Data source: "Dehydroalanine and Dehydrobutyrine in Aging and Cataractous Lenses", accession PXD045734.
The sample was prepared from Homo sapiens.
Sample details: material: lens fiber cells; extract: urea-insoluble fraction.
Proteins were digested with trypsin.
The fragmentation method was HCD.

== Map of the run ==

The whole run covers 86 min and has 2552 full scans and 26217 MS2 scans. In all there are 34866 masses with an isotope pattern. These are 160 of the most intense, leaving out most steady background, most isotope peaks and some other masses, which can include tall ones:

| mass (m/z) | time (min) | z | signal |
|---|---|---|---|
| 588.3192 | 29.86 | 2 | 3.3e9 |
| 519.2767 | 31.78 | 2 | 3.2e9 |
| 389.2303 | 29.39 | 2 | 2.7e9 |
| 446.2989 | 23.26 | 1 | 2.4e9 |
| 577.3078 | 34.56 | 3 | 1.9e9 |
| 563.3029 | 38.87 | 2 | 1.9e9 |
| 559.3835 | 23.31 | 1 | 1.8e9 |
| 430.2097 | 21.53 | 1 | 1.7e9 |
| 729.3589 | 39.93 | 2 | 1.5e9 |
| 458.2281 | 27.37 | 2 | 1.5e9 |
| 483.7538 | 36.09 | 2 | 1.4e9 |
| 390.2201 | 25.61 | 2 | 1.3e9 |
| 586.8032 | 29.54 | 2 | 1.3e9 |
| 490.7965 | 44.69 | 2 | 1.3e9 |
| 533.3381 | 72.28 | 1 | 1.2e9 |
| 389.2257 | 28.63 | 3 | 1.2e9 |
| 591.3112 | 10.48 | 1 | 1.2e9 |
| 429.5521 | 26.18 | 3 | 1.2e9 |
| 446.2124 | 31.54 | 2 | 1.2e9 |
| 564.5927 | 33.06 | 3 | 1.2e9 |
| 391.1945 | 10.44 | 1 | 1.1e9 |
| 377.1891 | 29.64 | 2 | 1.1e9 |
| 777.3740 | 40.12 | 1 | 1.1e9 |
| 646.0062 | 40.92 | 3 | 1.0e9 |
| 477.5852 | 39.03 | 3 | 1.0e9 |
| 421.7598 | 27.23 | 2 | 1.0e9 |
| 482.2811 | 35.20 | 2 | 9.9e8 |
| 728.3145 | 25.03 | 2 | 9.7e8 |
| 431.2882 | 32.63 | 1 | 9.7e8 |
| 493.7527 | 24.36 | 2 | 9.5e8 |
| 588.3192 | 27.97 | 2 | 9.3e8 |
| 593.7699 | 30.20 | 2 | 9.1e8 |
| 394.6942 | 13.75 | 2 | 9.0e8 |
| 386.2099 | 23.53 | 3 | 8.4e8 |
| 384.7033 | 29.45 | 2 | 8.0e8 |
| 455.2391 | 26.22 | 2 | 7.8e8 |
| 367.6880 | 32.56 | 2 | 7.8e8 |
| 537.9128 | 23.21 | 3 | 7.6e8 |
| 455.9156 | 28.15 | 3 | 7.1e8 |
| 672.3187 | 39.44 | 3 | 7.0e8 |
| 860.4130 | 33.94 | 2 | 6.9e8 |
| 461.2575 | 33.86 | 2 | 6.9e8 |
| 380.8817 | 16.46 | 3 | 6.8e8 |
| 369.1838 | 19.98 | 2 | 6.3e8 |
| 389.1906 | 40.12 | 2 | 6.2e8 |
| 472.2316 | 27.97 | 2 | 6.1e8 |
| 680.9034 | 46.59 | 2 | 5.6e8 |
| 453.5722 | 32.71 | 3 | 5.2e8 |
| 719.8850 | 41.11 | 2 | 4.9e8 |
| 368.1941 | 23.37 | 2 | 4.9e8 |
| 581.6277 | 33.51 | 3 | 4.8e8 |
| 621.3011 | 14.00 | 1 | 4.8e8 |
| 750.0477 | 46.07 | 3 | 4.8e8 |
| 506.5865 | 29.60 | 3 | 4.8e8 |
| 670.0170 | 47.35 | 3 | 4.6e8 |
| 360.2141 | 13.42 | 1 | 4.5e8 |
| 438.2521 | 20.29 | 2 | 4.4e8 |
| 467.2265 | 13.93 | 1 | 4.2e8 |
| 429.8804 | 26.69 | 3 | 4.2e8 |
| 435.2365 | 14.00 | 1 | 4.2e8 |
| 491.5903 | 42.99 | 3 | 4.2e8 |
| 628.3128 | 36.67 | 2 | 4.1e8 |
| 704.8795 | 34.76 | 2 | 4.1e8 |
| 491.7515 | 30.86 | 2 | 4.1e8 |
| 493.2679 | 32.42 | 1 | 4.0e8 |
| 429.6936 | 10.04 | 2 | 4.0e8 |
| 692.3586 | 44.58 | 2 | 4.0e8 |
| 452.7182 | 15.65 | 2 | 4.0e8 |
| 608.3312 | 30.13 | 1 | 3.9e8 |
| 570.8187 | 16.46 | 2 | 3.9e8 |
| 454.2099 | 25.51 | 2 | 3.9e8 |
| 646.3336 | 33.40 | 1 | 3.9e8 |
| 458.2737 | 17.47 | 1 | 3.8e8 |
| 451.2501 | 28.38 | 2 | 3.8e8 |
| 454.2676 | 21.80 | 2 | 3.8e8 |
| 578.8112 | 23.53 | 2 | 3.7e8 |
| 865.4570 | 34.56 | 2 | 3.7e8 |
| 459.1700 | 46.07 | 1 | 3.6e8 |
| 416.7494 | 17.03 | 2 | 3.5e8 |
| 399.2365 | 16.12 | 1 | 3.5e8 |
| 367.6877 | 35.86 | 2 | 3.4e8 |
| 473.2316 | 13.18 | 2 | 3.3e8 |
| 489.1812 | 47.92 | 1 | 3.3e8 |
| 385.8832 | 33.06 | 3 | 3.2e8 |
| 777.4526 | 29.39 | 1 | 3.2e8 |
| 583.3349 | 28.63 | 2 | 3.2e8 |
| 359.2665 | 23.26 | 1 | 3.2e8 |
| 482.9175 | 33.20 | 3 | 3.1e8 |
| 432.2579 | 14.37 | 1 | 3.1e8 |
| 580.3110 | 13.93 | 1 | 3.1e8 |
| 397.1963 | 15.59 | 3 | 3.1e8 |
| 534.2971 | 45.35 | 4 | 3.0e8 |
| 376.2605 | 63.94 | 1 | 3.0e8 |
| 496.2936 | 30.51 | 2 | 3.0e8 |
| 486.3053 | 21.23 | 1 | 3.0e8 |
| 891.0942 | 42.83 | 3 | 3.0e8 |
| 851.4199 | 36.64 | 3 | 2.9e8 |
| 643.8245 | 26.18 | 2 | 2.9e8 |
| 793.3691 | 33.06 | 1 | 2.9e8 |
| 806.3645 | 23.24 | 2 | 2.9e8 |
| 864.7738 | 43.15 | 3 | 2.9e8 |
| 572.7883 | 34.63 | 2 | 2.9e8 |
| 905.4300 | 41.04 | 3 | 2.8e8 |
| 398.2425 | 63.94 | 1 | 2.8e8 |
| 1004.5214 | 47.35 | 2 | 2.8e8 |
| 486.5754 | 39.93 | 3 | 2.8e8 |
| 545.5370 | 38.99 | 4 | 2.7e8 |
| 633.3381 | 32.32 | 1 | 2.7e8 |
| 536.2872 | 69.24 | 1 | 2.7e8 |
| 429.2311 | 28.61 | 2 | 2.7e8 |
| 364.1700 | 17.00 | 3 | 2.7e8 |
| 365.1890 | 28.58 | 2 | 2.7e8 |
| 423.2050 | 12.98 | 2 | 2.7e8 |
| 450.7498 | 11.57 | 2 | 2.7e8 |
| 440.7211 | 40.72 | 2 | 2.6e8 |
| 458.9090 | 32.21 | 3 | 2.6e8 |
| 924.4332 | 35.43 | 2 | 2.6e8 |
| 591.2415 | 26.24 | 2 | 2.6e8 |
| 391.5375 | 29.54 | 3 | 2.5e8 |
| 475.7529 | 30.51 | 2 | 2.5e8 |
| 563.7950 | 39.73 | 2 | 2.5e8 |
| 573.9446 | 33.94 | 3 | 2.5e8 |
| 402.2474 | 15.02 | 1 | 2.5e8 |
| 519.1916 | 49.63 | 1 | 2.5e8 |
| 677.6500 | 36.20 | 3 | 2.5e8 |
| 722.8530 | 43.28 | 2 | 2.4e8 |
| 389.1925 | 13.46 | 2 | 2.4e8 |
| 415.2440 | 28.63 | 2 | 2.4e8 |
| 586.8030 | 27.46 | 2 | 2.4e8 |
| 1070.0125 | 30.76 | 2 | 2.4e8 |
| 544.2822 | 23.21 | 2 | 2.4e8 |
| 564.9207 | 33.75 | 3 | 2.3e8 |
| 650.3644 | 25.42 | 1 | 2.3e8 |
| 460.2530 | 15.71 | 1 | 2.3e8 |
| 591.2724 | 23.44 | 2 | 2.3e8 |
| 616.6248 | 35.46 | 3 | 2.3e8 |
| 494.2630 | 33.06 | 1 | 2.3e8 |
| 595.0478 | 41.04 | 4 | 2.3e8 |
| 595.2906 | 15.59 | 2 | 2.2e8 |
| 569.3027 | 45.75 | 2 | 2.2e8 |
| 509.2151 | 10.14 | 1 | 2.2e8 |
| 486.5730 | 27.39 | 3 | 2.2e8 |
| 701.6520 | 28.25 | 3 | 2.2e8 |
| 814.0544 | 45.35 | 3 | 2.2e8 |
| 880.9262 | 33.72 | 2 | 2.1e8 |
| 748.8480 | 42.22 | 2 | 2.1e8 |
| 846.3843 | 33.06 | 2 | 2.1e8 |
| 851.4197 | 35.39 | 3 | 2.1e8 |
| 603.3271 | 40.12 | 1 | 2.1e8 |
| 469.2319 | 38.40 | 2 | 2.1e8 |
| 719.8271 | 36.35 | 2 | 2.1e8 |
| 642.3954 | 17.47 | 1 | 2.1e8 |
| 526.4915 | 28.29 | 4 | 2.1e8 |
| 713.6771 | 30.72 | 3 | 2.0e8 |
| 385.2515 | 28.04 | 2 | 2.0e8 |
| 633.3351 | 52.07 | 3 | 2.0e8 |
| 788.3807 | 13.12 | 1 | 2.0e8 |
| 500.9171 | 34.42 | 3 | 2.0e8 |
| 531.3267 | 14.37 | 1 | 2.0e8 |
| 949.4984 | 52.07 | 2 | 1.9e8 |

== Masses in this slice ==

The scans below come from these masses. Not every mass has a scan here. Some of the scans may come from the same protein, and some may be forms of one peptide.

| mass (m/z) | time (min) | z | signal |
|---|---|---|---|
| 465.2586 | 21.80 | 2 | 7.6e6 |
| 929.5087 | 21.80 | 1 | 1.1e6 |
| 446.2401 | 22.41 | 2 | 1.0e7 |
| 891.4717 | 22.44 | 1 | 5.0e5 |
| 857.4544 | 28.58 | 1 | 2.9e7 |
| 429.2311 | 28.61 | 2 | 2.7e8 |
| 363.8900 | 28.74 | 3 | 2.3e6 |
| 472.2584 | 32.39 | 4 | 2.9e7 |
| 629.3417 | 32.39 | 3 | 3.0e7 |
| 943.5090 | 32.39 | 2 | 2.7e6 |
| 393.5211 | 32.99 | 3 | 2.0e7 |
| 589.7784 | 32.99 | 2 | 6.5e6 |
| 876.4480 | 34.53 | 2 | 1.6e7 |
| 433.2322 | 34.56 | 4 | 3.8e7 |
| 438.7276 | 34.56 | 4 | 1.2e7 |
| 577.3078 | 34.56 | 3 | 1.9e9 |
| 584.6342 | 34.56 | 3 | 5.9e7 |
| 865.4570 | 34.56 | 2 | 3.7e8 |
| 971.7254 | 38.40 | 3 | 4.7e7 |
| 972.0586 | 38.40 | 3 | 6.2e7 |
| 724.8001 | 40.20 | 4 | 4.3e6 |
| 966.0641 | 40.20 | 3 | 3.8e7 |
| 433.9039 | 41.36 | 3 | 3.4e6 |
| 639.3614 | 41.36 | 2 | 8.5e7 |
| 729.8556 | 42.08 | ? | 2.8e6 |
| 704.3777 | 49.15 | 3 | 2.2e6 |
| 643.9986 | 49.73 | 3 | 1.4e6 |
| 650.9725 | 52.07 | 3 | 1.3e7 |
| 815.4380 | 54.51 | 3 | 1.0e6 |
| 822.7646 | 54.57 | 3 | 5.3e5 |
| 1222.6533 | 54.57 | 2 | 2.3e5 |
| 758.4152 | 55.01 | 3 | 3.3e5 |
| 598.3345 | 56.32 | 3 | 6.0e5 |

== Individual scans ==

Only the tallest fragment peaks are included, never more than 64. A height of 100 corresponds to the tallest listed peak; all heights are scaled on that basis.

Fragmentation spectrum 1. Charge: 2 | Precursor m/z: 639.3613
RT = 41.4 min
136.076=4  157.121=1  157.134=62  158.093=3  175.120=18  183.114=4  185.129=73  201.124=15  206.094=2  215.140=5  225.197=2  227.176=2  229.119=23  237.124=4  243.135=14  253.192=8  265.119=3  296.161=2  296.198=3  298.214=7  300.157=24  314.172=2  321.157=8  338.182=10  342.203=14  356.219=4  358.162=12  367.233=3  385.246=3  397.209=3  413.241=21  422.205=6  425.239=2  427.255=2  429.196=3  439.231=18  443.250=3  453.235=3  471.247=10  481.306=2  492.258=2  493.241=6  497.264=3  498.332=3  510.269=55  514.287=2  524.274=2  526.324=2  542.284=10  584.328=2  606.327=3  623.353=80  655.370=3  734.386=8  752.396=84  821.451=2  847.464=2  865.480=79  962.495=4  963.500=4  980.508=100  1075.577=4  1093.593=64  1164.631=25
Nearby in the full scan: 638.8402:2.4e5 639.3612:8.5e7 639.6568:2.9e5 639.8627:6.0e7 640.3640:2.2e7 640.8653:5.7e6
Proposed sequence: LALDIEIATYR
Chance of being right: 0.50
Other possibilities: LALDLEIATYR [0.50]
Source protein: Keratin, type II cytoskeletal 1 (KRT1, P04264) (or a close relative), a common contaminant
What each peak is for the first candidate: 136.08 -> imm Y | 157.13 -> a2 | 158.09 -> y1-NH3 | 175.12 -> y1 | 185.13 -> b2 | 201.12 -> internal LD-CO | 215.14 -> internal IE-CO | 229.12 -> internal LD | 237.12 -> internal TY-CO | 243.14 -> internal IE | 265.12 -> internal TY | 296.16 -> internal EIA-H2O | 298.21 -> b3 | 300.16 -> internal ALD | 314.17 -> internal EIA | 321.16 -> y2-NH3 | 338.18 -> y2 | 342.20 -> internal LDI | 356.22 -> internal IEI | 358.16 -> internal DIE | 385.25 -> a4 | 413.24 -> b4 | 422.21 -> y3-NH3 | 427.26 -> internal IEIA | 439.23 -> y3 | 471.25 -> internal LDIE | 492.26 -> y4-H2O | 493.24 -> y4-NH3 | 498.33 -> a5 | 510.27 -> y4 | 526.32 -> b5 | 606.33 -> y5-NH3 | 623.35 -> y5 | 655.37 -> b6 | 734.39 -> y6-H2O | 752.40 -> y6 | 847.46 -> y7-H2O | 865.48 -> y7 | 962.50 -> y8-H2O | 963.50 -> y8-H2O isotope | 980.51 -> y8 | 1075.58 -> y9-H2O | 1093.59 -> y9 | 1164.63 -> y10

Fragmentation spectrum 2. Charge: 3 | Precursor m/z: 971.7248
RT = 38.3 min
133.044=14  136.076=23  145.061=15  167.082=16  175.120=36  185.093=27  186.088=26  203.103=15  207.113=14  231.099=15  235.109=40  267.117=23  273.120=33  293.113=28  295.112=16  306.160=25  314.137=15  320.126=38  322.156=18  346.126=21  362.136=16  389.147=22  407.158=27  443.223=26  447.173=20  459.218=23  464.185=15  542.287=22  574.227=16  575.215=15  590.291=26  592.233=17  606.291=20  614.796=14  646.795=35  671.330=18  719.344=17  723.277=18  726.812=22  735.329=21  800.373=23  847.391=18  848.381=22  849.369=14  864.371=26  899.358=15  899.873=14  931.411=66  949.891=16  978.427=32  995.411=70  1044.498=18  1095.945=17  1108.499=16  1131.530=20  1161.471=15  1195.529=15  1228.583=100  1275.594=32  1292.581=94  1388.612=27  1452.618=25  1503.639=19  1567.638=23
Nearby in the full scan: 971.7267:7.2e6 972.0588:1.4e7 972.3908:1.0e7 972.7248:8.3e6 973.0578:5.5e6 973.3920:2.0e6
Proposed sequence: GDFSGQMYETTEDC(cam)PSIMEQ(deam)FHM(ox)R
Chance of being right: 0.60
Other possibilities: GDFSGQMYETTEDC(cam)PSIMEQ(deam)FH(ox)MR [0.30]; GDFSGQMYETTEDC(cam)PSIM(ox)EQ(deam)FHMR [0.10]
Source protein: Gamma-crystallin S (CRYGS, P22914)
What each peak is for the first candidate: 133.04 -> imm C(cam) | 136.08 -> imm Y | 145.06 -> a2 | 167.08 -> internal PS-H2O | 175.12 -> y1 | 185.09 -> internal PS | 186.09 -> internal GQ | 203.10 -> internal TT | 207.11 -> internal FS-CO | 231.10 -> internal ET | 235.11 -> internal FS | 267.12 -> internal MY-CO | 273.12 -> internal SGQ | 293.11 -> internal YE | 295.11 -> internal MY | 320.13 -> b3 | 322.16 -> y2 | 346.13 -> internal TED | 389.15 -> b4-H2O | 407.16 -> b4 | 447.17 -> internal TTED | 459.22 -> y3 | 464.19 -> b5 | 542.29 -> y4-CH4SO | 574.23 -> b6-H2O | 575.22 -> b6-NH3 | 592.23 -> b6 | 606.29 -> y4 | 614.80 -> y10-CH4SO^2 | 646.80 -> y10^2 | 671.33 -> y5-CH4SO | 723.28 -> b7 | 726.81 -> y11^2 | 735.33 -> y5 | 800.37 -> y6-CH4SO | 864.37 -> y6 | 899.36 -> y14^2 | 931.41 -> y7-CH4SO | 949.89 -> y15^2 | 995.41 -> y7 | 1044.50 -> y8-CH4SO | 1095.95 -> y17^2 | 1108.50 -> y8 | 1131.53 -> y9-CH4SO | 1161.47 -> y18^2 | 1195.53 -> y9 | 1228.58 -> y10-CH4SO | 1292.58 -> y10 | 1388.61 -> y11-CH4SO | 1452.62 -> y11 | 1503.64 -> y12-CH4SO | 1567.64 -> y12

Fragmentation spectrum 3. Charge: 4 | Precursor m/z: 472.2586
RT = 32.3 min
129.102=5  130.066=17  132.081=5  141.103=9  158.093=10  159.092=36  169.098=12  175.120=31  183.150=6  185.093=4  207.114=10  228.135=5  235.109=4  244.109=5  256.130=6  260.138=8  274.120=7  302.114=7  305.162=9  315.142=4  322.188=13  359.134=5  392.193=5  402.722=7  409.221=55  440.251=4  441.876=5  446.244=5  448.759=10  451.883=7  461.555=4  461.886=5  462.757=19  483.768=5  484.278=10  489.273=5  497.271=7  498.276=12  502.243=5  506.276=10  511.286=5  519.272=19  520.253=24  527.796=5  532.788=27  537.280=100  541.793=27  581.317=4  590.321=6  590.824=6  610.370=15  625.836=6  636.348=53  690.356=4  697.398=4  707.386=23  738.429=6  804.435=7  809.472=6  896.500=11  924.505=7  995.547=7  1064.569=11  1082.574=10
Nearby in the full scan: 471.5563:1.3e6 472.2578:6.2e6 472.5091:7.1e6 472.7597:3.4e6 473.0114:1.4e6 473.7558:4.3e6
Proposed sequence: RKPIDWGAASPAVQSFR
Chance of being right: 0.99
Source protein: Gamma-crystallin S (CRYGS, P22914)
What each peak is: 141.10 -> internal PA-CO | 158.09 -> y1-NH3 | 159.09 -> imm W | 169.10 -> internal PA | 175.12 -> y1 | 185.09 -> internal SP | 207.11 -> internal SF-CO | 228.14 -> internal VQ | 235.11 -> internal SF | 244.11 -> internal WG | 256.13 -> internal ASP | 260.14 -> y4-H2O^2 | 274.12 -> internal DW-CO | 302.11 -> internal DW | 305.16 -> y2-NH3 | 322.19 -> y2 | 359.13 -> internal DWG | 392.19 -> y3-NH3 | 402.72 -> y7^2 | 409.22 -> y3 | 462.76 -> b8^2 | 489.27 -> b9-H2O^2 | 498.28 -> b9^2 | 519.27 -> y4-H2O | 520.25 -> y4-NH3 | 532.79 -> b10-H2O^2 | 537.28 -> y4 | 541.79 -> b10^2 | 581.32 -> b11-H2O^2 | 590.32 -> b11^2 | 590.82 -> b11^2 isotope | 610.37 -> b5 | 625.84 -> b12^2 | 636.35 -> y5 | 690.36 -> y6-NH3 | 707.39 -> y6 | 804.44 -> y7 | 924.51 -> b8 | 995.55 -> b9 | 1064.57 -> b10-H2O | 1082.57 -> b10

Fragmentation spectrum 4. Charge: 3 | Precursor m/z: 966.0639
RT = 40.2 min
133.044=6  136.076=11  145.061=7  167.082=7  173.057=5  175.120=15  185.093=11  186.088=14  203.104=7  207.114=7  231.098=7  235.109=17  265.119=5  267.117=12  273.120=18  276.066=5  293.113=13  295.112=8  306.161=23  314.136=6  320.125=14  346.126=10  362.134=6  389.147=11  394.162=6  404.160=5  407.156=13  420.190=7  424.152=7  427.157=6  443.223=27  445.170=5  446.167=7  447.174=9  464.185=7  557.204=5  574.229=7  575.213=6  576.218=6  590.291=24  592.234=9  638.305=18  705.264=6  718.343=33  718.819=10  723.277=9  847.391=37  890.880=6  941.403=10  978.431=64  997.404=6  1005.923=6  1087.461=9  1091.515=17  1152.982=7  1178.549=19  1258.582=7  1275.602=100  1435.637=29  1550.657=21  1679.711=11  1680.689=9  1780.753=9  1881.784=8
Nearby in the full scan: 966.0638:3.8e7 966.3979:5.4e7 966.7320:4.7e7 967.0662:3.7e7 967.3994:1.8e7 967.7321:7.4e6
Proposed sequence: GDFSGQMYETTEDC(cam)PSIMEQFHMR
Chance of being right: 0.99
Source protein: Gamma-crystallin S (CRYGS, P22914)
What each peak is: 133.04 -> imm C(cam) | 136.08 -> imm Y | 145.06 -> a2 | 167.08 -> internal PS-H2O | 173.06 -> b2 | 175.12 -> y1 | 185.09 -> internal PS | 186.09 -> internal GQ | 203.10 -> internal TT | 207.11 -> internal FS-CO | 231.10 -> internal ET | 235.11 -> internal FS | 265.12 -> internal YE-CO | 267.12 -> internal MY-CO | 273.12 -> internal SGQ | 276.07 -> internal DC(cam) | 293.11 -> internal YE | 295.11 -> internal MY | 306.16 -> y2 | 320.13 -> b3 | 346.13 -> internal TED | 389.15 -> b4-H2O | 394.16 -> internal YET | 404.16 -> internal SGQM | 407.16 -> b4 | 420.19 -> internal FSGQ | 424.15 -> internal MYE | 443.22 -> y3 | 446.17 -> b5-H2O | 447.17 -> internal TTED | 464.19 -> b5 | 574.23 -> b6-H2O | 575.21 -> b6-NH3 | 590.29 -> y4 | 592.23 -> b6 | 638.31 -> y10^2 | 705.26 -> b7-H2O | 718.34 -> y5 | 723.28 -> b7 | 847.39 -> y6 | 890.88 -> y14^2 | 941.40 -> y15^2 | 978.43 -> y7 | 997.40 -> y16-NH3^2 | 1005.92 -> y16^2 | 1087.46 -> y17^2 | 1091.52 -> y8 | 1152.98 -> y18^2 | 1178.55 -> y9 | 1258.58 -> y10-NH3 | 1275.60 -> y10 | 1435.64 -> y11 | 1550.66 -> y12 | 1679.71 -> y13 | 1780.75 -> y14 | 1881.78 -> y15

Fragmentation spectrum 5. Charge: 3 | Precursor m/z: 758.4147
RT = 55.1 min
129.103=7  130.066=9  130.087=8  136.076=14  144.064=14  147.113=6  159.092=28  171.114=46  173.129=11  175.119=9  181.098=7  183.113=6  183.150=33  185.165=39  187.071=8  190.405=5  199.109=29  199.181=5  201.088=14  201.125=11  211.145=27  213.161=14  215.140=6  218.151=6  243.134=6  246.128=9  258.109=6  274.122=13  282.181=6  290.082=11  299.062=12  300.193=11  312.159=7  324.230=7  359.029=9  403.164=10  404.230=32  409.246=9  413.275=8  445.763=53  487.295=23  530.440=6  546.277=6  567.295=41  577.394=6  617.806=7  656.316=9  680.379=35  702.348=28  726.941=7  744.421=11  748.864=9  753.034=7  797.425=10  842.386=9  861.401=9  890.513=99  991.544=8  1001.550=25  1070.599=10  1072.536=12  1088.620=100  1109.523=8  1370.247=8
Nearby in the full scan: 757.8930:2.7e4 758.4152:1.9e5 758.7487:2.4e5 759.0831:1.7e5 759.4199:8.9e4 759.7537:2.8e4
Proposed sequence: VLSLEC(cam)IAEGLPTPIIYWAK
Chance of being right: 0.99
Source protein: Neuronal cell adhesion molecule (NRCAM, Q92823)
What each peak is: 129.10 -> y1-H2O | 130.09 -> y1-NH3 | 136.08 -> imm Y | 147.11 -> y1 | 159.09 -> imm W | 171.11 -> internal GL | 181.10 -> internal PT-H2O | 183.15 -> internal LP-CO | 185.17 -> a2 | 187.07 -> internal EG | 199.11 -> internal PT | 201.09 -> internal AE | 201.13 -> y2-NH3 | 211.15 -> internal LP | 213.16 -> b2 | 215.14 -> internal LE-CO | 218.15 -> y2 | 243.13 -> internal LE | 246.13 -> internal C(cam)I-CO | 258.11 -> internal AEG | 274.12 -> internal C(cam)I | 282.18 -> b3-H2O | 290.08 -> internal EC(cam) | 300.19 -> b3 | 324.23 -> internal PII | 403.16 -> internal LEC(cam) | 404.23 -> y3 | 409.25 -> internal LPTP | 413.28 -> b4 | 445.76 -> y7^2 | 487.30 -> internal PIIY | 567.30 -> y4 | 680.38 -> y5 | 702.35 -> b6 | 797.43 -> b7-H2O | 890.51 -> y7 | 1070.60 -> y9-H2O | 1072.54 -> b10 | 1088.62 -> y9

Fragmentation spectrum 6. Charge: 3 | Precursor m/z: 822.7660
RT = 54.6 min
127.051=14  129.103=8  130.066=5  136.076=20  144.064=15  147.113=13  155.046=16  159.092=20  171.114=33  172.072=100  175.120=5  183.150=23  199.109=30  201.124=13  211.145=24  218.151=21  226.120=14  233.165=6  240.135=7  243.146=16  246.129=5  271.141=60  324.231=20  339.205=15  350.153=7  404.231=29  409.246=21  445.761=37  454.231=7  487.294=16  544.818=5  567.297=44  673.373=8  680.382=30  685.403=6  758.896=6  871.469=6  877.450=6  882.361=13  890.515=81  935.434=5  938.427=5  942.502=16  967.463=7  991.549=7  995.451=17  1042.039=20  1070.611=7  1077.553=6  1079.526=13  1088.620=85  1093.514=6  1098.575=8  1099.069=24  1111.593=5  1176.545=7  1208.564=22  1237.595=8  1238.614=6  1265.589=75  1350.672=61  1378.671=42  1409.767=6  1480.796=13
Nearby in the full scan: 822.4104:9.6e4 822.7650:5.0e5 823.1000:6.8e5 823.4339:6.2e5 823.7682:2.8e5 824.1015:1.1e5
Relative to scan 5, the neutral mass is about 193.05 Da heavier. The peaks in common include scan 5's y1, y2, y3, y4, y5, y7, y7^2 and y9. Shifted by that mass: that scan's b10 to 1265.59 (b12 here).
Proposed sequence: GNVLSLEC(cam)IAEGLPTPIIYWAK, carrying a sodium ion in place of a proton (+21.982 Da) at an undetermined site
Chance of being right: 0.90
Source protein: Neuronal cell adhesion molecule (NRCAM, Q92823)
What each peak is: 129.10 -> y1-H2O | 136.08 -> imm Y | 147.11 -> y1 | 155.05 -> b2-NH3 | 159.09 -> imm W | 171.11 -> internal GL | 172.07 -> b2 | 183.15 -> internal LP-CO | 199.11 -> internal PT | 201.12 -> y2-NH3 | 211.15 -> internal LP | 218.15 -> y2 | 243.15 -> a3 | 271.14 -> b3 | 324.23 -> internal PII | 350.15 -> internal YW | 404.23 -> y3 | 409.25 -> internal LPTP | 445.76 -> y7^2 | 454.23 -> b5-NH3 | 487.29 -> internal PIIY | 544.82 -> y9^2 | 567.30 -> y4 | 673.37 -> internal PIIYW | 680.38 -> y5 | 877.45 -> y15^2 | 890.52 -> y7 | 1042.04 -> y18^2 | 1070.61 -> y9-H2O | 1088.62 -> y9 | 1098.58 -> y19^2 | 1208.56 -> b11 | 1237.60 -> a12 | 1265.59 -> b12 | 1350.67 -> a13 | 1378.67 -> b13 | 1409.77 -> y12 | 1480.80 -> y13

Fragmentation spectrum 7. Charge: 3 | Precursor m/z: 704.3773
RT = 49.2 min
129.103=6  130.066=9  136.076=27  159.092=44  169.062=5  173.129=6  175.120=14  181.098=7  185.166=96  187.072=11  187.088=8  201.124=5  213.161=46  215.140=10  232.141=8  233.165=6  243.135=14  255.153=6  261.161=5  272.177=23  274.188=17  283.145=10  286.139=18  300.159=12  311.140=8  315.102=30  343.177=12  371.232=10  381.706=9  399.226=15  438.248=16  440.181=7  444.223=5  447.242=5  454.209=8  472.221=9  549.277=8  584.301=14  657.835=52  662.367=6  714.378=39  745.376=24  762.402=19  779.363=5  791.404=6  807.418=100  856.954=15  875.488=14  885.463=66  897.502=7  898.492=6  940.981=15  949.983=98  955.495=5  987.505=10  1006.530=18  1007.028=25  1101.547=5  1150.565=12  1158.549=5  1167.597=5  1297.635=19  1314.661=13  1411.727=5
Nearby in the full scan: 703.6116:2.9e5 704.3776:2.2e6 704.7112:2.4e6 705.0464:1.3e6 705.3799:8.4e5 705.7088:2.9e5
Proposed sequence: VLEGVWIFYELPNYRGR
Chance of being right: 0.99
Source protein: Gamma-crystallin S (CRYGS, P22914)
What each peak is: 136.08 -> imm Y | 159.09 -> imm W | 169.06 -> internal EG-H2O | 175.12 -> y1 | 185.17 -> a2 | 187.07 -> internal EG | 213.16 -> b2 | 215.14 -> internal LE-CO | 232.14 -> y2 | 233.17 -> internal IF-CO | 243.14 -> internal LE | 261.16 -> internal IF | 283.15 -> internal FY-CO | 286.14 -> internal EGV | 300.16 -> internal LEG | 311.14 -> internal FY | 343.18 -> internal GVW | 371.23 -> a4 | 381.71 -> y6^2 | 399.23 -> b4 | 438.25 -> y7^2 | 440.18 -> internal FYE | 447.24 -> internal WIF | 472.22 -> internal EGVW | 584.30 -> y9^2 | 657.84 -> y10^2 | 714.38 -> y11^2 | 745.38 -> y6-NH3 | 762.40 -> y6 | 807.42 -> y12^2 | 856.95 -> y13^2 | 875.49 -> y7 | 885.46 -> y14^2 | 940.98 -> y15-H2O^2 | 949.98 -> y15^2 | 987.51 -> y8-NH3 | 1006.53 -> y16^2 | 1007.03 -> y16^2 isotope | 1150.57 -> y9-NH3 | 1167.60 -> y9 | 1297.64 -> y10-NH3 | 1314.66 -> y10

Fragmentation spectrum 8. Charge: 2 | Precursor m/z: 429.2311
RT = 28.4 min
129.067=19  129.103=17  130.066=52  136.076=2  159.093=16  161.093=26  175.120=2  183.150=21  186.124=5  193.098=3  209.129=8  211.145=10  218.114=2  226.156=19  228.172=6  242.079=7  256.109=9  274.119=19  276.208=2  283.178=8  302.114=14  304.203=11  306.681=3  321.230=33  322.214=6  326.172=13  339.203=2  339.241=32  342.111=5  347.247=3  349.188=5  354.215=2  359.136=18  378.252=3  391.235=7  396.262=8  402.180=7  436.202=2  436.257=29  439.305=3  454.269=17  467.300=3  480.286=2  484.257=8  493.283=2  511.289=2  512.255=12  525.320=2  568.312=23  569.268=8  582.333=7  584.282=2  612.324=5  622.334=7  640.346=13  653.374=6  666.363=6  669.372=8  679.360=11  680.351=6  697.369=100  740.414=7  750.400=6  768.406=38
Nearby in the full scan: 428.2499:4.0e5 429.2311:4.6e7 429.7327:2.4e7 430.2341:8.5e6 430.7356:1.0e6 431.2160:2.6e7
Proposed sequence: KPIDWGAA
Chance of being right: 0.99
Source protein: Gamma-crystallin S (CRYGS, P22914)
What each peak is: 129.07 -> internal GA | 159.09 -> imm W | 161.09 -> y2 | 183.15 -> internal PI-CO | 209.13 -> b2-NH3 | 211.15 -> internal PI | 218.11 -> y3 | 226.16 -> b2 | 274.12 -> internal DW-CO | 302.11 -> internal DW | 321.23 -> b3-H2O | 322.21 -> b3-NH3 | 326.17 -> internal PID | 339.24 -> b3 | 349.19 -> b6^2 | 359.14 -> internal DWG | 436.26 -> b4-H2O | 454.27 -> b4 | 512.26 -> internal PIDW | 622.33 -> b5-H2O | 640.35 -> b5 | 669.37 -> a6 | 679.36 -> b6-H2O | 697.37 -> b6 | 740.41 -> a7 | 750.40 -> b7-H2O | 768.41 -> b7

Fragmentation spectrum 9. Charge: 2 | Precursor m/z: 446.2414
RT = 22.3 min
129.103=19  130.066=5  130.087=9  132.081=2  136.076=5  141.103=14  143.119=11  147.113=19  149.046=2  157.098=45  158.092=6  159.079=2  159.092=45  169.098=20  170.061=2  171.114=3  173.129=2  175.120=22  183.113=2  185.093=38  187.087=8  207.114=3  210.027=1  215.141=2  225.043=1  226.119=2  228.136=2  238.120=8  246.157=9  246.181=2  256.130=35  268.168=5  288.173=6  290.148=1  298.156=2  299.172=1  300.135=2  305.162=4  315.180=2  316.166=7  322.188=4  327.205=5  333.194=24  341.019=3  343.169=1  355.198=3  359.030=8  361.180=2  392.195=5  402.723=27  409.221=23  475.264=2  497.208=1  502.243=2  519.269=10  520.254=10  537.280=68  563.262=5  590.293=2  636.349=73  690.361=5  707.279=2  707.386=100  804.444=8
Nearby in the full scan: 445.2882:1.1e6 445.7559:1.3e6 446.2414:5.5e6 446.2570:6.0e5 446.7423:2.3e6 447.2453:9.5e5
Against scan 3, the neutral mass is about 994.54 Da lighter. The peaks in common include that scan's y1, y2, y3, y4, y5, y6, y7 and y7^2.
Proposed sequence: SPAVQSFR
Chance of being right: 0.99
Source protein: Gamma-crystallin S (CRYGS, P22914)
What each peak is: 141.10 -> internal PA-CO | 143.12 -> internal AV-CO | 157.10 -> a2 | 158.09 -> y1-NH3 | 169.10 -> internal PA | 171.11 -> internal AV | 175.12 -> y1 | 185.09 -> b2 | 228.14 -> a3 | 238.12 -> b3-H2O | 256.13 -> b3 | 268.17 -> internal PAV | 299.17 -> internal AVQ | 305.16 -> y2-NH3 | 322.19 -> y2 | 327.21 -> a4 | 355.20 -> b4 | 392.20 -> y3-NH3 | 402.72 -> y7^2 | 409.22 -> y3 | 519.27 -> y4-H2O | 520.25 -> y4-NH3 | 537.28 -> y4 | 636.35 -> y5 | 690.36 -> y6-NH3 | 707.39 -> y6 | 804.44 -> y7

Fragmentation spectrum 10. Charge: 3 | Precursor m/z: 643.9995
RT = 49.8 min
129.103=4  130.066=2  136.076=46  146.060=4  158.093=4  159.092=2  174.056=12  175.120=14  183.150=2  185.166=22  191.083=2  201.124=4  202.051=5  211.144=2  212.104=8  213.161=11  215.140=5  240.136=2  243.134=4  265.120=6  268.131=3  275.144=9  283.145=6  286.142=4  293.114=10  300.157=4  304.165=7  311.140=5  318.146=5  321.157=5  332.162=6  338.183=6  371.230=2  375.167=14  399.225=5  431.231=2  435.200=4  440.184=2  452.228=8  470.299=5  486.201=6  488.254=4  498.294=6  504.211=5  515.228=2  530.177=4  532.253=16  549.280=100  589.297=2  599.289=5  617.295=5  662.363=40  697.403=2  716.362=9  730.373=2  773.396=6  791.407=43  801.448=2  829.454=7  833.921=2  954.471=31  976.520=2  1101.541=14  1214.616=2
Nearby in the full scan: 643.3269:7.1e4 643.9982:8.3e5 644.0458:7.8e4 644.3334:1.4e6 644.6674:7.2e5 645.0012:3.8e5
Against scan 7, this peptide measures about 181.13 Da lighter. Shared peaks include scan 7's b2, b4 and y1.
Proposed sequence: VLEGVW(diox)IFYELPNYR
Chance of being right: 0.90
Source protein: Gamma-crystallin S (CRYGS, P22914)
What each peak is: 136.08 -> imm Y | 158.09 -> y1-NH3 | 159.09 -> imm W | 175.12 -> y1 | 183.15 -> internal LP-CO | 185.17 -> a2 | 211.14 -> internal LP | 212.10 -> internal PN | 213.16 -> b2 | 215.14 -> internal LE-CO | 243.13 -> internal LE | 265.12 -> internal YE-CO | 268.13 -> internal EGV-H2O | 275.14 -> y4^2 | 283.15 -> internal FY-CO | 286.14 -> internal EGV | 293.11 -> internal YE | 300.16 -> internal LEG | 304.17 -> internal W(diox)I-CO | 311.14 -> internal FY | 318.15 -> internal VW(diox) | 321.16 -> y2-NH3 | 332.16 -> internal W(diox)I | 338.18 -> y2 | 371.23 -> a4 | 375.17 -> internal GVW(diox) | 399.23 -> b4 | 431.23 -> internal VW(diox)I | 435.20 -> y3-NH3 | 440.18 -> internal FYE | 452.23 -> y3 | 470.30 -> a5 | 488.25 -> internal GVW(diox)I | 498.29 -> b5 | 504.21 -> internal EGVW(diox) | 532.25 -> y4-NH3 | 549.28 -> y4 | 662.36 -> y5 | 716.36 -> b6 | 773.40 -> y6-H2O | 791.41 -> y6 | 801.45 -> a7 | 829.45 -> b7 | 954.47 -> y7 | 976.52 -> b8 | 1101.54 -> y8 | 1214.62 -> y9

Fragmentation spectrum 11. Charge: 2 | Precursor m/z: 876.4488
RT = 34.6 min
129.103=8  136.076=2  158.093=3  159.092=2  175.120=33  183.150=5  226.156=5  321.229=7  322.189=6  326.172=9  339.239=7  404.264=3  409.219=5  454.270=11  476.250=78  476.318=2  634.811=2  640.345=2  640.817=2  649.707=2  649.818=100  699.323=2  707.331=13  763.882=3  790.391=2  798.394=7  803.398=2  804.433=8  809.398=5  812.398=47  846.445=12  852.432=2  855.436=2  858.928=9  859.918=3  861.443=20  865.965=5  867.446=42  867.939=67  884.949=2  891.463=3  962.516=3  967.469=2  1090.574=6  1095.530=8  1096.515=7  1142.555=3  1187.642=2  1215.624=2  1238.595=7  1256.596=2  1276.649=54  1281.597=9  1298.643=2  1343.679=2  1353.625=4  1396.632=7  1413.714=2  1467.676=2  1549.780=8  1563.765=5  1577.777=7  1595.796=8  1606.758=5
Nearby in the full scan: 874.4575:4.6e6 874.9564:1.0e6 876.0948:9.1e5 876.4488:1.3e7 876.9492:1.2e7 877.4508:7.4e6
Against scan 3, this peptide measures about 134.12 Da lighter. The peaks in common include that scan's y1, y2, y3 and y7. Shifted by that mass: that scan's b5 to 476.25 (b4 here), b8 to 790.39 (b7 here).
Proposed sequence: KPIDWGAASPAVQSFR + a sodium ion in place of a proton (+21.982 Da) (site open)
Chance of being right: 0.90
Source protein: Gamma-crystallin S (CRYGS, P22914)
What each peak is: 158.09 -> y1-NH3 | 159.09 -> imm W | 175.12 -> y1 | 226.16 -> b2 | 321.23 -> b3-H2O | 322.19 -> y2 | 339.24 -> b3 | 409.22 -> y3 | 476.25 -> b4 | 707.33 -> y13^2 | 763.88 -> y14^2 | 790.39 -> b7 | 803.40 -> y15-H2O^2 | 804.43 -> y7 | 812.40 -> y15^2 | 867.45 -> precursor-H2O^2 | 867.94 -> precursor-NH3^2 | 891.46 -> y8 | 962.52 -> y9 | 1090.57 -> y11 | 1215.62 -> b12 | 1276.65 -> y12 | 1343.68 -> b13 | 1396.63 -> y13-NH3 | 1549.78 -> a15 | 1577.78 -> b15 | 1606.76 -> y15-NH3

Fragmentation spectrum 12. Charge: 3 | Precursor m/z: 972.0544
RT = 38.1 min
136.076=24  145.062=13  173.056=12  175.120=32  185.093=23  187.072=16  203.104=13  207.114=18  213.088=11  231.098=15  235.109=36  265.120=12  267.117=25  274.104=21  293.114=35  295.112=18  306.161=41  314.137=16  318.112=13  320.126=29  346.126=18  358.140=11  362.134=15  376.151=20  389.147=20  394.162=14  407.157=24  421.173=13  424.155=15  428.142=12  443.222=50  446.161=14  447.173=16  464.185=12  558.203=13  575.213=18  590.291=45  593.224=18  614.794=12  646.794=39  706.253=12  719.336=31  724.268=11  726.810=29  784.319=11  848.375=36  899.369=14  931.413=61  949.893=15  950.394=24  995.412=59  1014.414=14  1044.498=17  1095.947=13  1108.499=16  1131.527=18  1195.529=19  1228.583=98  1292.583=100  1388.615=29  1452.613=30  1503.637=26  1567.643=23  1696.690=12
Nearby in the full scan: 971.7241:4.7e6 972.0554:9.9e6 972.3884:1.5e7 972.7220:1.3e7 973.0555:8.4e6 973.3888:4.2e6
Relative to scan 4, this peptide measures about 17.97 Da heavier. Recurring here: that scan's b2, b3, b4, b5, y1, y2, y3 and y4.
Proposed sequence: GDFSGQ(deam)MYETTEDC(cam)PSIM(ox)EQ(deam)FHMR
Chance of being right: 0.98
Source protein: Gamma-crystallin S (CRYGS, P22914)
What each peak is: 136.08 -> imm Y | 145.06 -> a2 | 173.06 -> b2 | 175.12 -> y1 | 185.09 -> internal PS | 187.07 -> internal GQ(deam) | 203.10 -> internal TT | 207.11 -> internal FS-CO | 213.09 -> internal ET-H2O | 231.10 -> internal ET | 235.11 -> internal FS | 265.12 -> internal YE-CO | 267.12 -> internal MY-CO | 274.10 -> internal SGQ(deam) | 293.11 -> internal YE | 295.11 -> internal MY | 306.16 -> y2 | 318.11 -> internal GQ(deam)M | 320.13 -> b3 | 346.13 -> internal TED | 376.15 -> internal YET-H2O | 389.15 -> b4-H2O | 394.16 -> internal YET | 407.16 -> b4 | 421.17 -> internal FSGQ(deam) | 424.16 -> internal Q(deam)MY | 443.22 -> y3 | 447.17 -> internal TTED | 464.19 -> b5 | 575.21 -> b6-H2O | 590.29 -> y4 | 593.22 -> b6 | 614.79 -> y10-CH4SO^2 | 646.79 -> y10^2 | 706.25 -> b7-H2O | 719.34 -> y5 | 724.27 -> b7 | 726.81 -> y11^2 | 784.32 -> y12^2 | 848.38 -> y6 | 899.37 -> y14^2 | 931.41 -> y7-CH4SO | 949.89 -> y15^2 | 950.39 -> y15^2 isotope | 995.41 -> y7 | 1014.41 -> y16^2 | 1044.50 -> y8-CH4SO | 1095.95 -> y17^2 | 1108.50 -> y8 | 1131.53 -> y9-CH4SO | 1195.53 -> y9 | 1228.58 -> y10-CH4SO | 1292.58 -> y10 | 1388.62 -> y11-CH4SO | 1452.61 -> y11 | 1503.64 -> y12-CH4SO | 1567.64 -> y12 | 1696.69 -> y13

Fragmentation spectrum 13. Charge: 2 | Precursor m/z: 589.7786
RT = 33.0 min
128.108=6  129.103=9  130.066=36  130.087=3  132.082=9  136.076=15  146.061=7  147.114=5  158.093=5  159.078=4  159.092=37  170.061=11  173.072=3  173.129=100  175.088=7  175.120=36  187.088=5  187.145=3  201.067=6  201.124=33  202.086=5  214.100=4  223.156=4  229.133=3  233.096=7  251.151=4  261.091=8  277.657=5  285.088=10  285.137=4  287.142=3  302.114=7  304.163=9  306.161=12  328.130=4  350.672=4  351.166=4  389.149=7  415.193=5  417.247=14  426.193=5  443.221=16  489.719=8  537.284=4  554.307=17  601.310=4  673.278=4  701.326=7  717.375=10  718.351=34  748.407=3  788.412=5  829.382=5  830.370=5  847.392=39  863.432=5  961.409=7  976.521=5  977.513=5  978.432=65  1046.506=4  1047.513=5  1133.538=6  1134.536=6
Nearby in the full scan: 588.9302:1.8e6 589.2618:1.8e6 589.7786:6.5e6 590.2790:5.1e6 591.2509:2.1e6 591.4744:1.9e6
Relative to scan 4, this peptide measures about 1717.63 Da lighter. Recurring here: scan 4's y1, y2, y3, y5, y6 and y7.
Proposed sequence: SIMEQFHMR
Chance of being right: 0.99
Source protein: Gamma-crystallin S (CRYGS, P22914)
What each peak is: 158.09 -> y1-NH3 | 173.13 -> a2 | 175.12 -> y1 | 201.12 -> b2 | 233.10 -> internal ME-CO | 261.09 -> internal ME | 285.14 -> internal FH | 306.16 -> y2 | 351.17 -> y5-NH3^2 | 389.15 -> internal MEQ | 415.19 -> y6-H2O^2 | 426.19 -> y3-NH3 | 443.22 -> y3 | 489.72 -> y7^2 | 701.33 -> y5-NH3 | 718.35 -> y5 | 829.38 -> y6-H2O | 830.37 -> y6-NH3 | 847.39 -> y6 | 961.41 -> y7-NH3 | 978.43 -> y7

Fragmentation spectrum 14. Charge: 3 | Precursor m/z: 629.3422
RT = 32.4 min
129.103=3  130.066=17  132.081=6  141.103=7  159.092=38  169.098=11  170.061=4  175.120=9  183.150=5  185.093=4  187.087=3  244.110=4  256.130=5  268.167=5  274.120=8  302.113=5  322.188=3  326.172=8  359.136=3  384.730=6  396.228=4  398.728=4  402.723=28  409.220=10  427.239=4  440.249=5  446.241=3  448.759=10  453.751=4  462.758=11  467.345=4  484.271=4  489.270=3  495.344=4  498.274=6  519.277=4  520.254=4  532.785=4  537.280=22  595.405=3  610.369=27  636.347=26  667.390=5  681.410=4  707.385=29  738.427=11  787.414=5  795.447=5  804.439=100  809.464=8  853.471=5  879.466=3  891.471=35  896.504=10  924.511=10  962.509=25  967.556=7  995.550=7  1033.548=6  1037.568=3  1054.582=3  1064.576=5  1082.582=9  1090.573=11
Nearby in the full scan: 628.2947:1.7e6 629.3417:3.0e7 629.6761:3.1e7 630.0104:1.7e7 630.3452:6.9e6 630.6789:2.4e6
Same neutral mass as scan 3, in a different charge state and at about the same time. The peaks in common include that scan's y1, y2, y3, y4, y5, y6, y7 and y7^2.
Proposed sequence: RKPIDWGAASPAVQSFR
Chance of being right: 0.99
Source protein: Gamma-crystallin S (CRYGS, P22914)
What each peak is: 141.10 -> internal PA-CO | 159.09 -> imm W | 169.10 -> internal PA | 175.12 -> y1 | 185.09 -> internal SP | 244.11 -> internal WG | 256.13 -> internal ASP | 268.17 -> internal PAV | 274.12 -> internal DW-CO | 302.11 -> internal DW | 322.19 -> y2 | 326.17 -> internal PID | 359.14 -> internal DWG | 396.23 -> internal PAVQ | 398.73 -> b6^2 | 402.72 -> y7^2 | 409.22 -> y3 | 427.24 -> b7^2 | 446.24 -> y8^2 | 453.75 -> b8-H2O^2 | 462.76 -> b8^2 | 467.35 -> a4 | 489.27 -> b9-H2O^2 | 495.34 -> b4 | 498.27 -> b9^2 | 520.25 -> y4-NH3 | 532.79 -> b10-H2O^2 | 537.28 -> y4 | 610.37 -> b5 | 636.35 -> y5 | 707.39 -> y6 | 787.41 -> y7-NH3 | 804.44 -> y7 | 853.47 -> b7 | 891.47 -> y8 | 924.51 -> b8 | 962.51 -> y9 | 967.56 -> a9 | 995.55 -> b9 | 1033.55 -> y10 | 1054.58 -> a10 | 1064.58 -> b10-H2O | 1082.58 -> b10 | 1090.57 -> y11

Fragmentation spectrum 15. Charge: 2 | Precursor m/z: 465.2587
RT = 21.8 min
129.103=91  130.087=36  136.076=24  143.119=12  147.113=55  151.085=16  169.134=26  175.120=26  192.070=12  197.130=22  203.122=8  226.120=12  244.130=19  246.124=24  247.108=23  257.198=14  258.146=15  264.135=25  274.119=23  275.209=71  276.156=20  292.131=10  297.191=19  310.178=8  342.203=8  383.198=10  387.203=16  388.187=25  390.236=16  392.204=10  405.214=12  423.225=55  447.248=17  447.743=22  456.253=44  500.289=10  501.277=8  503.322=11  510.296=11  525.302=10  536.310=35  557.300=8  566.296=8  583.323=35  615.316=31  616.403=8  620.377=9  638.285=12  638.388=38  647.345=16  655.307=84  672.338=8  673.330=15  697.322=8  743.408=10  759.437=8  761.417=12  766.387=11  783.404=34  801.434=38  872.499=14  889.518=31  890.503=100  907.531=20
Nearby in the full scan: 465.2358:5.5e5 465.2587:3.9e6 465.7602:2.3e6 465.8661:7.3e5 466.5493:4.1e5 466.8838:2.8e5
Proposed sequence: QYLLDKK, carrying a sodium ion in place of a proton (+21.982 Da) at an undetermined site
Chance of being right: 0.90
Source protein: Gamma-crystallin S (CRYGS, P22914)
What each peak is: 129.10 -> y1-H2O | 130.09 -> y1-NH3 | 136.08 -> imm Y | 147.11 -> y1 | 257.20 -> y2-H2O | 264.14 -> a2 | 274.12 -> b2-H2O | 275.21 -> y2 | 292.13 -> b2 | 383.20 -> b6-H2O^2 | 387.20 -> b3-H2O | 388.19 -> b3-NH3 | 392.20 -> b6^2 | 405.21 -> b3 | 456.25 -> precursor-H2O^2 | 500.29 -> b4-H2O | 501.28 -> b4-NH3 | 525.30 -> y4 | 620.38 -> y5-H2O | 638.29 -> b5-NH3 | 638.39 -> y5 | 655.31 -> b5 | 766.39 -> b6-NH3 | 783.40 -> b6

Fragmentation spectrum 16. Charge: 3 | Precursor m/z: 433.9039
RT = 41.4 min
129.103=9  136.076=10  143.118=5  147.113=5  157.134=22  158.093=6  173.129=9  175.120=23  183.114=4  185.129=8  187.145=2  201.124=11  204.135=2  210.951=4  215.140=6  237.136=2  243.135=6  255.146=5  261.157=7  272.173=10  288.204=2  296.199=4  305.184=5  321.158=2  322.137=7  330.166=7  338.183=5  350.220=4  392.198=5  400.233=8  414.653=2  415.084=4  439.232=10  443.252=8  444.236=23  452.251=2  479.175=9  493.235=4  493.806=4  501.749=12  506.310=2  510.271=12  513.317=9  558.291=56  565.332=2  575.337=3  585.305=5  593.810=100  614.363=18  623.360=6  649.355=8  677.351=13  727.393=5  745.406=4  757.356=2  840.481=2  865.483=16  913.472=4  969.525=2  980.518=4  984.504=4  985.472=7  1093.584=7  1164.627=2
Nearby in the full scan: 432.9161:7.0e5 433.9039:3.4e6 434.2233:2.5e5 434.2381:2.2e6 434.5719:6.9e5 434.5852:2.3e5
Proposed sequence: LALDLEIATYR + a sodium ion in place of a proton (+21.982 Da) (site open)
Chance of being right: 0.85
Source protein: Keratin, type II cytoskeletal 1 (KRT1, P04264) (or a close relative), a common contaminant
What each peak is: 136.08 -> imm Y | 157.13 -> a2 | 158.09 -> y1-NH3 | 175.12 -> y1 | 185.13 -> b2 | 215.14 -> internal LE-CO | 243.14 -> internal LE | 321.16 -> y2-NH3 | 322.14 -> internal ALD(na) | 338.18 -> y2 | 439.23 -> y3 | 501.75 -> y8^2 | 510.27 -> y4 | 558.29 -> y9^2 | 593.81 -> y10^2 | 623.36 -> y5 | 649.36 -> a6 | 677.35 -> b6 | 865.48 -> y7 | 985.47 -> y8-NH3

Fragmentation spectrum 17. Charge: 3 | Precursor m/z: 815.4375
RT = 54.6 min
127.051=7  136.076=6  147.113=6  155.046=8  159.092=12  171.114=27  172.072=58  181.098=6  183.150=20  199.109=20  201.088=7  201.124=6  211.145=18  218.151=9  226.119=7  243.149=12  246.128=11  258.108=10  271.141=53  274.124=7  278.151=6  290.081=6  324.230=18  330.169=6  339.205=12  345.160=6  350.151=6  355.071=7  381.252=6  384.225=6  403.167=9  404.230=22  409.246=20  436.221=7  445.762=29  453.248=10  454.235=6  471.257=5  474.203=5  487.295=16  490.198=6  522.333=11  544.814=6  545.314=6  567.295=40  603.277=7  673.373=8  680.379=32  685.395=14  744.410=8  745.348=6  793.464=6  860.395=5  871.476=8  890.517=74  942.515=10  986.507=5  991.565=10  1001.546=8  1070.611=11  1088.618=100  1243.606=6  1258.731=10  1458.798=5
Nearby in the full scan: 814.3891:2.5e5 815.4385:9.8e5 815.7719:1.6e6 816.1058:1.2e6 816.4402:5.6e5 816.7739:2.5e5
Relative to scan 6, this peptide measures about 21.99 Da lighter. Shared peaks include scan 6's y2, y3, y4, y5, y7, y7^2, y9 and y9^2. Moved by the same mass: scan 6's b12 to 1243.61, y13 to 1458.80.
Proposed sequence: GNVLSLEC(cam)IAEGLPTPIIYWAK
Chance of being right: 0.99
Source protein: Neuronal cell adhesion molecule (NRCAM, Q92823)
What each peak is: 136.08 -> imm Y | 147.11 -> y1 | 155.05 -> b2-NH3 | 159.09 -> imm W | 171.11 -> internal GL | 172.07 -> b2 | 181.10 -> internal PT-H2O | 183.15 -> internal LP-CO | 199.11 -> internal PT | 201.09 -> internal AE | 201.12 -> y2-NH3 | 211.15 -> internal LP | 218.15 -> y2 | 243.15 -> a3 | 246.13 -> internal C(cam)I-CO | 258.11 -> internal AEG | 271.14 -> b3 | 274.12 -> internal C(cam)I | 290.08 -> internal EC(cam) | 324.23 -> internal PII | 330.17 -> internal SLE | 345.16 -> internal C(cam)IA | 350.15 -> internal YW | 384.23 -> b4 | 403.17 -> internal LEC(cam) | 404.23 -> y3 | 409.25 -> internal LPTP | 445.76 -> y7^2 | 453.25 -> b5-H2O | 454.24 -> b5-NH3 | 471.26 -> b5 | 474.20 -> internal EC(cam)IA | 487.30 -> internal PIIY | 490.20 -> internal SLEC(cam) | 522.33 -> internal PTPII | 544.81 -> y9^2 | 545.31 -> y9^2 isotope | 567.30 -> y4 | 673.37 -> internal PIIYW | 680.38 -> y5 | 685.40 -> internal PTPIIY | 744.41 -> internal PIIYWA | 793.46 -> y6 | 890.52 -> y7 | 986.51 -> b9 | 991.57 -> y8 | 1070.61 -> y9-H2O | 1088.62 -> y9 | 1243.61 -> b12 | 1258.73 -> y11 | 1458.80 -> y13

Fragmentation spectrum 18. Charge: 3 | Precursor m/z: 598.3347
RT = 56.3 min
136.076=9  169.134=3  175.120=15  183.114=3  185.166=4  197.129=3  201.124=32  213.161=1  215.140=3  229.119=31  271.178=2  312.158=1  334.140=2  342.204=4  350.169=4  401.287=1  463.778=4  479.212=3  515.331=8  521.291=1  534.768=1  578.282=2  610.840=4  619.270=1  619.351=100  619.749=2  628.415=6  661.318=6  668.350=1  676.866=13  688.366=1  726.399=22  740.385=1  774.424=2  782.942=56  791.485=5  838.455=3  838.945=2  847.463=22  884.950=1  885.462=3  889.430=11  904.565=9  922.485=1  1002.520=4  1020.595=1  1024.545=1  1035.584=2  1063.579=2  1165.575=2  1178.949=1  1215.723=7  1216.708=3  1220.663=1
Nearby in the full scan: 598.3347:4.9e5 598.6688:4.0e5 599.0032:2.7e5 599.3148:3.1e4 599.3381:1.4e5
Proposed sequence: VEIVDPVDIYLNLLR with a sodium ion in place of a proton (+21.982 Da); the site is not settled
Chance of being right: 0.90
Source protein: Phosphoglucomutase-like protein 5 (PGM5, Q15124)
What each peak is: 136.08 -> imm Y | 169.13 -> internal PV-CO | 175.12 -> y1 | 185.17 -> internal IV-CO | 197.13 -> internal PV | 201.12 -> a2 | 213.16 -> internal IV | 229.12 -> b2 | 271.18 -> y2-NH3 | 312.16 -> internal VDP | 334.14 -> internal PVD(na) | 342.20 -> b3 | 350.17 -> internal VD(na)I | 401.29 -> y3 | 515.33 -> y4 | 521.29 -> y8^2 | 610.84 -> y10-NH3^2 | 619.35 -> y10^2 | 628.42 -> y5 | 668.35 -> y11-NH3^2 | 676.87 -> y11^2 | 726.40 -> y12^2 | 774.42 -> y13-NH3^2 | 782.94 -> y13^2 | 791.49 -> y6 | 838.46 -> y14-H2O^2 | 838.95 -> y14-NH3^2 | 847.46 -> y14^2 | 889.43 -> b8 | 904.57 -> y7 | 1002.52 -> b9 | 1024.55 -> y8-NH3 | 1165.58 -> b10 | 1220.66 -> y10-NH3

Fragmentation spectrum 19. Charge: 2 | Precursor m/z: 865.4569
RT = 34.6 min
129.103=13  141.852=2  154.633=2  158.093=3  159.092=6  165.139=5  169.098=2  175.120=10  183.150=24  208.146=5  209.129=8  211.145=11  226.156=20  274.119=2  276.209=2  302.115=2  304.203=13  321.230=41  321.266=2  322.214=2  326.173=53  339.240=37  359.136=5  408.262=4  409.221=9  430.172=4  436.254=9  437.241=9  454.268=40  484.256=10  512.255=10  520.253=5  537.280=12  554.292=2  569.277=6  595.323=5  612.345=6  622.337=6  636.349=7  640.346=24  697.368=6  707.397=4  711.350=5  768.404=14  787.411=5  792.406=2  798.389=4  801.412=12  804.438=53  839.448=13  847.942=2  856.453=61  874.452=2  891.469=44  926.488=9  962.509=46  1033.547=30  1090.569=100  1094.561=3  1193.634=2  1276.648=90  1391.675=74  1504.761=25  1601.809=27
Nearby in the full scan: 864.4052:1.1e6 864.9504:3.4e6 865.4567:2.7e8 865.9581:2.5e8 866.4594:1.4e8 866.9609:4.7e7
Compared with scan 11, the neutral mass is about 21.98 Da lighter. Shared peaks include that scan's b3, y1, y3, y7, y8, y9, y11 and y12. Shifted by that mass, divided by the ion's charge: that scan's b4 to 454.27, b7 to 768.40, b12 to 1193.63, y15^2 to 801.41.
Proposed sequence: KPIDWGAASPAVQSFR
Chance of being right: 0.99
Source protein: Gamma-crystallin S (CRYGS, P22914)
What each peak is: 158.09 -> y1-NH3 | 159.09 -> imm W | 169.10 -> internal PA | 175.12 -> y1 | 183.15 -> internal PI-CO | 208.15 -> b2-H2O | 209.13 -> b2-NH3 | 211.15 -> internal PI | 226.16 -> b2 | 274.12 -> internal DW-CO | 302.12 -> internal DW | 321.23 -> b3-H2O | 322.21 -> b3-NH3 | 326.17 -> internal PID | 339.24 -> b3 | 359.14 -> internal DWG | 409.22 -> y3 | 430.17 -> internal DWGA | 436.25 -> b4-H2O | 437.24 -> b4-NH3 | 454.27 -> b4 | 512.26 -> internal PIDW | 520.25 -> y4-NH3 | 537.28 -> y4 | 569.28 -> internal PIDWG | 622.34 -> b5-H2O | 636.35 -> y5 | 640.35 -> b5 | 697.37 -> b6 | 768.40 -> b7 | 787.41 -> y7-NH3 | 792.41 -> y15-H2O^2 | 801.41 -> y15^2 | 804.44 -> y7 | 839.45 -> b8 | 856.45 -> precursor-H2O^2 | 874.45 -> y8-NH3 | 891.47 -> y8 | 962.51 -> y9 | 1033.55 -> y10 | 1090.57 -> y11 | 1094.56 -> b11 | 1193.63 -> b12 | 1276.65 -> y12 | 1391.68 -> y13 | 1504.76 -> y14 | 1601.81 -> y15

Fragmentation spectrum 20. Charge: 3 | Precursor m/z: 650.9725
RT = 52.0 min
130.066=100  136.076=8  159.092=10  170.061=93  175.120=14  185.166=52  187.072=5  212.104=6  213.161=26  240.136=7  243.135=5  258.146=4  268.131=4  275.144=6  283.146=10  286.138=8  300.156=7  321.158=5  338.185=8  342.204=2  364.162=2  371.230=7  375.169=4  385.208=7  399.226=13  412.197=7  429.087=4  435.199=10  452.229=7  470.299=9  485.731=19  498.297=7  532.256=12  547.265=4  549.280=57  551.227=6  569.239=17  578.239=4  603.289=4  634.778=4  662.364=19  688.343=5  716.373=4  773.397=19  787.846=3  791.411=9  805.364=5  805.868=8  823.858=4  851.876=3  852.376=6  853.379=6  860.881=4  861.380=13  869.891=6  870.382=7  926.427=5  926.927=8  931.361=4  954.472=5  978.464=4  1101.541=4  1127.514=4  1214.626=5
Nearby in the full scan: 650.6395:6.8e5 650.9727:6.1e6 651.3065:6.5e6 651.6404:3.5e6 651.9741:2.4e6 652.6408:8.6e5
Proposed sequence: unassigned

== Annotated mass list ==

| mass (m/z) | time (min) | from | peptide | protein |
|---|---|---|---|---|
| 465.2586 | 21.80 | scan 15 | QYLLDKK + a sodium ion in place of a proton (+21.982 Da) (site open) | CRYGS |
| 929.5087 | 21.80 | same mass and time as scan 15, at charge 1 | QYLLDKK + a sodium ion in place of a proton (+21.982 Da) (site open) | CRYGS |
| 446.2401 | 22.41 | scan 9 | SPAVQSFR | CRYGS |
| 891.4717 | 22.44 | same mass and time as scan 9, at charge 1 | SPAVQSFR | CRYGS |
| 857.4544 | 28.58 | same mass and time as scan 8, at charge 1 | KPIDWGAA | CRYGS |
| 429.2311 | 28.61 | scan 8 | KPIDWGAA | CRYGS |
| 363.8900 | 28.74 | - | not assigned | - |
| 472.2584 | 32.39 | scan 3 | RKPIDWGAASPAVQSFR | CRYGS |
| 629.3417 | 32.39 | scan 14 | RKPIDWGAASPAVQSFR | CRYGS |
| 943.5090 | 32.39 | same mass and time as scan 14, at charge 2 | RKPIDWGAASPAVQSFR | CRYGS |
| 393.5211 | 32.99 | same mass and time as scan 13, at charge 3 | SIMEQFHMR | CRYGS |
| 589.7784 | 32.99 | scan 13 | SIMEQFHMR | CRYGS |
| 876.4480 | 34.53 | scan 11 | KPIDWGAASPAVQSFR + a sodium ion in place of a proton (+21.982 Da) (site open) | CRYGS |
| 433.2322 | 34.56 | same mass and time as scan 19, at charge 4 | KPIDWGAASPAVQSFR | CRYGS |
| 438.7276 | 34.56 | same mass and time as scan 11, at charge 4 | KPIDWGAASPAVQSFR and a sodium ion in place of a proton (+21.982 Da), position not fixed by the fragments | CRYGS |
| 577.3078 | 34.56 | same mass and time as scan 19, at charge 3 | KPIDWGAASPAVQSFR | CRYGS |
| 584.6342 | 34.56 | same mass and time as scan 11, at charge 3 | KPIDWGAASPAVQSFR + a sodium ion in place of a proton (+21.982 Da) (site open) | CRYGS |
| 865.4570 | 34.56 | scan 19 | KPIDWGAASPAVQSFR | CRYGS |
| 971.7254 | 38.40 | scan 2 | GDFSGQMYETTEDC(cam)PSIMEQ(deam)FHM(ox)R (site uncertain) | CRYGS |
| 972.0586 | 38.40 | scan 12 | GDFSGQ(deam)MYETTEDC(cam)PSIM(ox)EQ(deam)FHMR | CRYGS |
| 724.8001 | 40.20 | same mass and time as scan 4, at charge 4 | GDFSGQMYETTEDC(cam)PSIMEQFHMR | CRYGS |
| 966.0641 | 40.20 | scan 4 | GDFSGQMYETTEDC(cam)PSIMEQFHMR | CRYGS |
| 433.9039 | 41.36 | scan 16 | LALDLEIATYR plus a sodium ion in place of a proton (+21.982 Da), site not determined | KRT1 (or a close relative), a contaminant |
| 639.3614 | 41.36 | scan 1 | LALDIEIATYR (I or L uncertain) | KRT1 (or a close relative), a contaminant |
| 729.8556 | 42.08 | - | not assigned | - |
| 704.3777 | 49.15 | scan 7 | VLEGVWIFYELPNYRGR | CRYGS |
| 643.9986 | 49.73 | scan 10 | VLEGVW(diox)IFYELPNYR | CRYGS |
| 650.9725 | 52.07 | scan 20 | not assigned | - |
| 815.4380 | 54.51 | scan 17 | GNVLSLEC(cam)IAEGLPTPIIYWAK | NRCAM |
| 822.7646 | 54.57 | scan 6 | GNVLSLEC(cam)IAEGLPTPIIYWAK and a sodium ion in place of a proton (+21.982 Da), position not fixed by the fragments | NRCAM |
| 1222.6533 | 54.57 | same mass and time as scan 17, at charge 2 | GNVLSLEC(cam)IAEGLPTPIIYWAK | NRCAM |
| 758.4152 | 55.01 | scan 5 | VLSLEC(cam)IAEGLPTPIIYWAK | NRCAM |
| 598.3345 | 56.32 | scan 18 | VEIVDPVDIYLNLLR and a sodium ion in place of a proton (+21.982 Da), position not fixed by the fragments | PGM5 |

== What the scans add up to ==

- Scans 1 and 16: 2 peptides of Keratin, type II cytoskeletal 1 (KRT1, P04264), a common contaminant. These scans cover residues 473-483 of its 644 residues. Each could also come from a close relative.
- Scans 2, 3, 4, 7, 8, 9, 10, 11, 12, 13, 14, 15 and 19: 9 peptides of Gamma-crystallin S (CRYGS, P22914). These scans cover residues 102-125, 132-155 and 158-174 of its 178 residues.
- Scans 5, 6 and 17: 2 peptides of Neuronal cell adhesion molecule (NRCAM, Q92823). These scans cover residues 285-306 of its 1304 residues.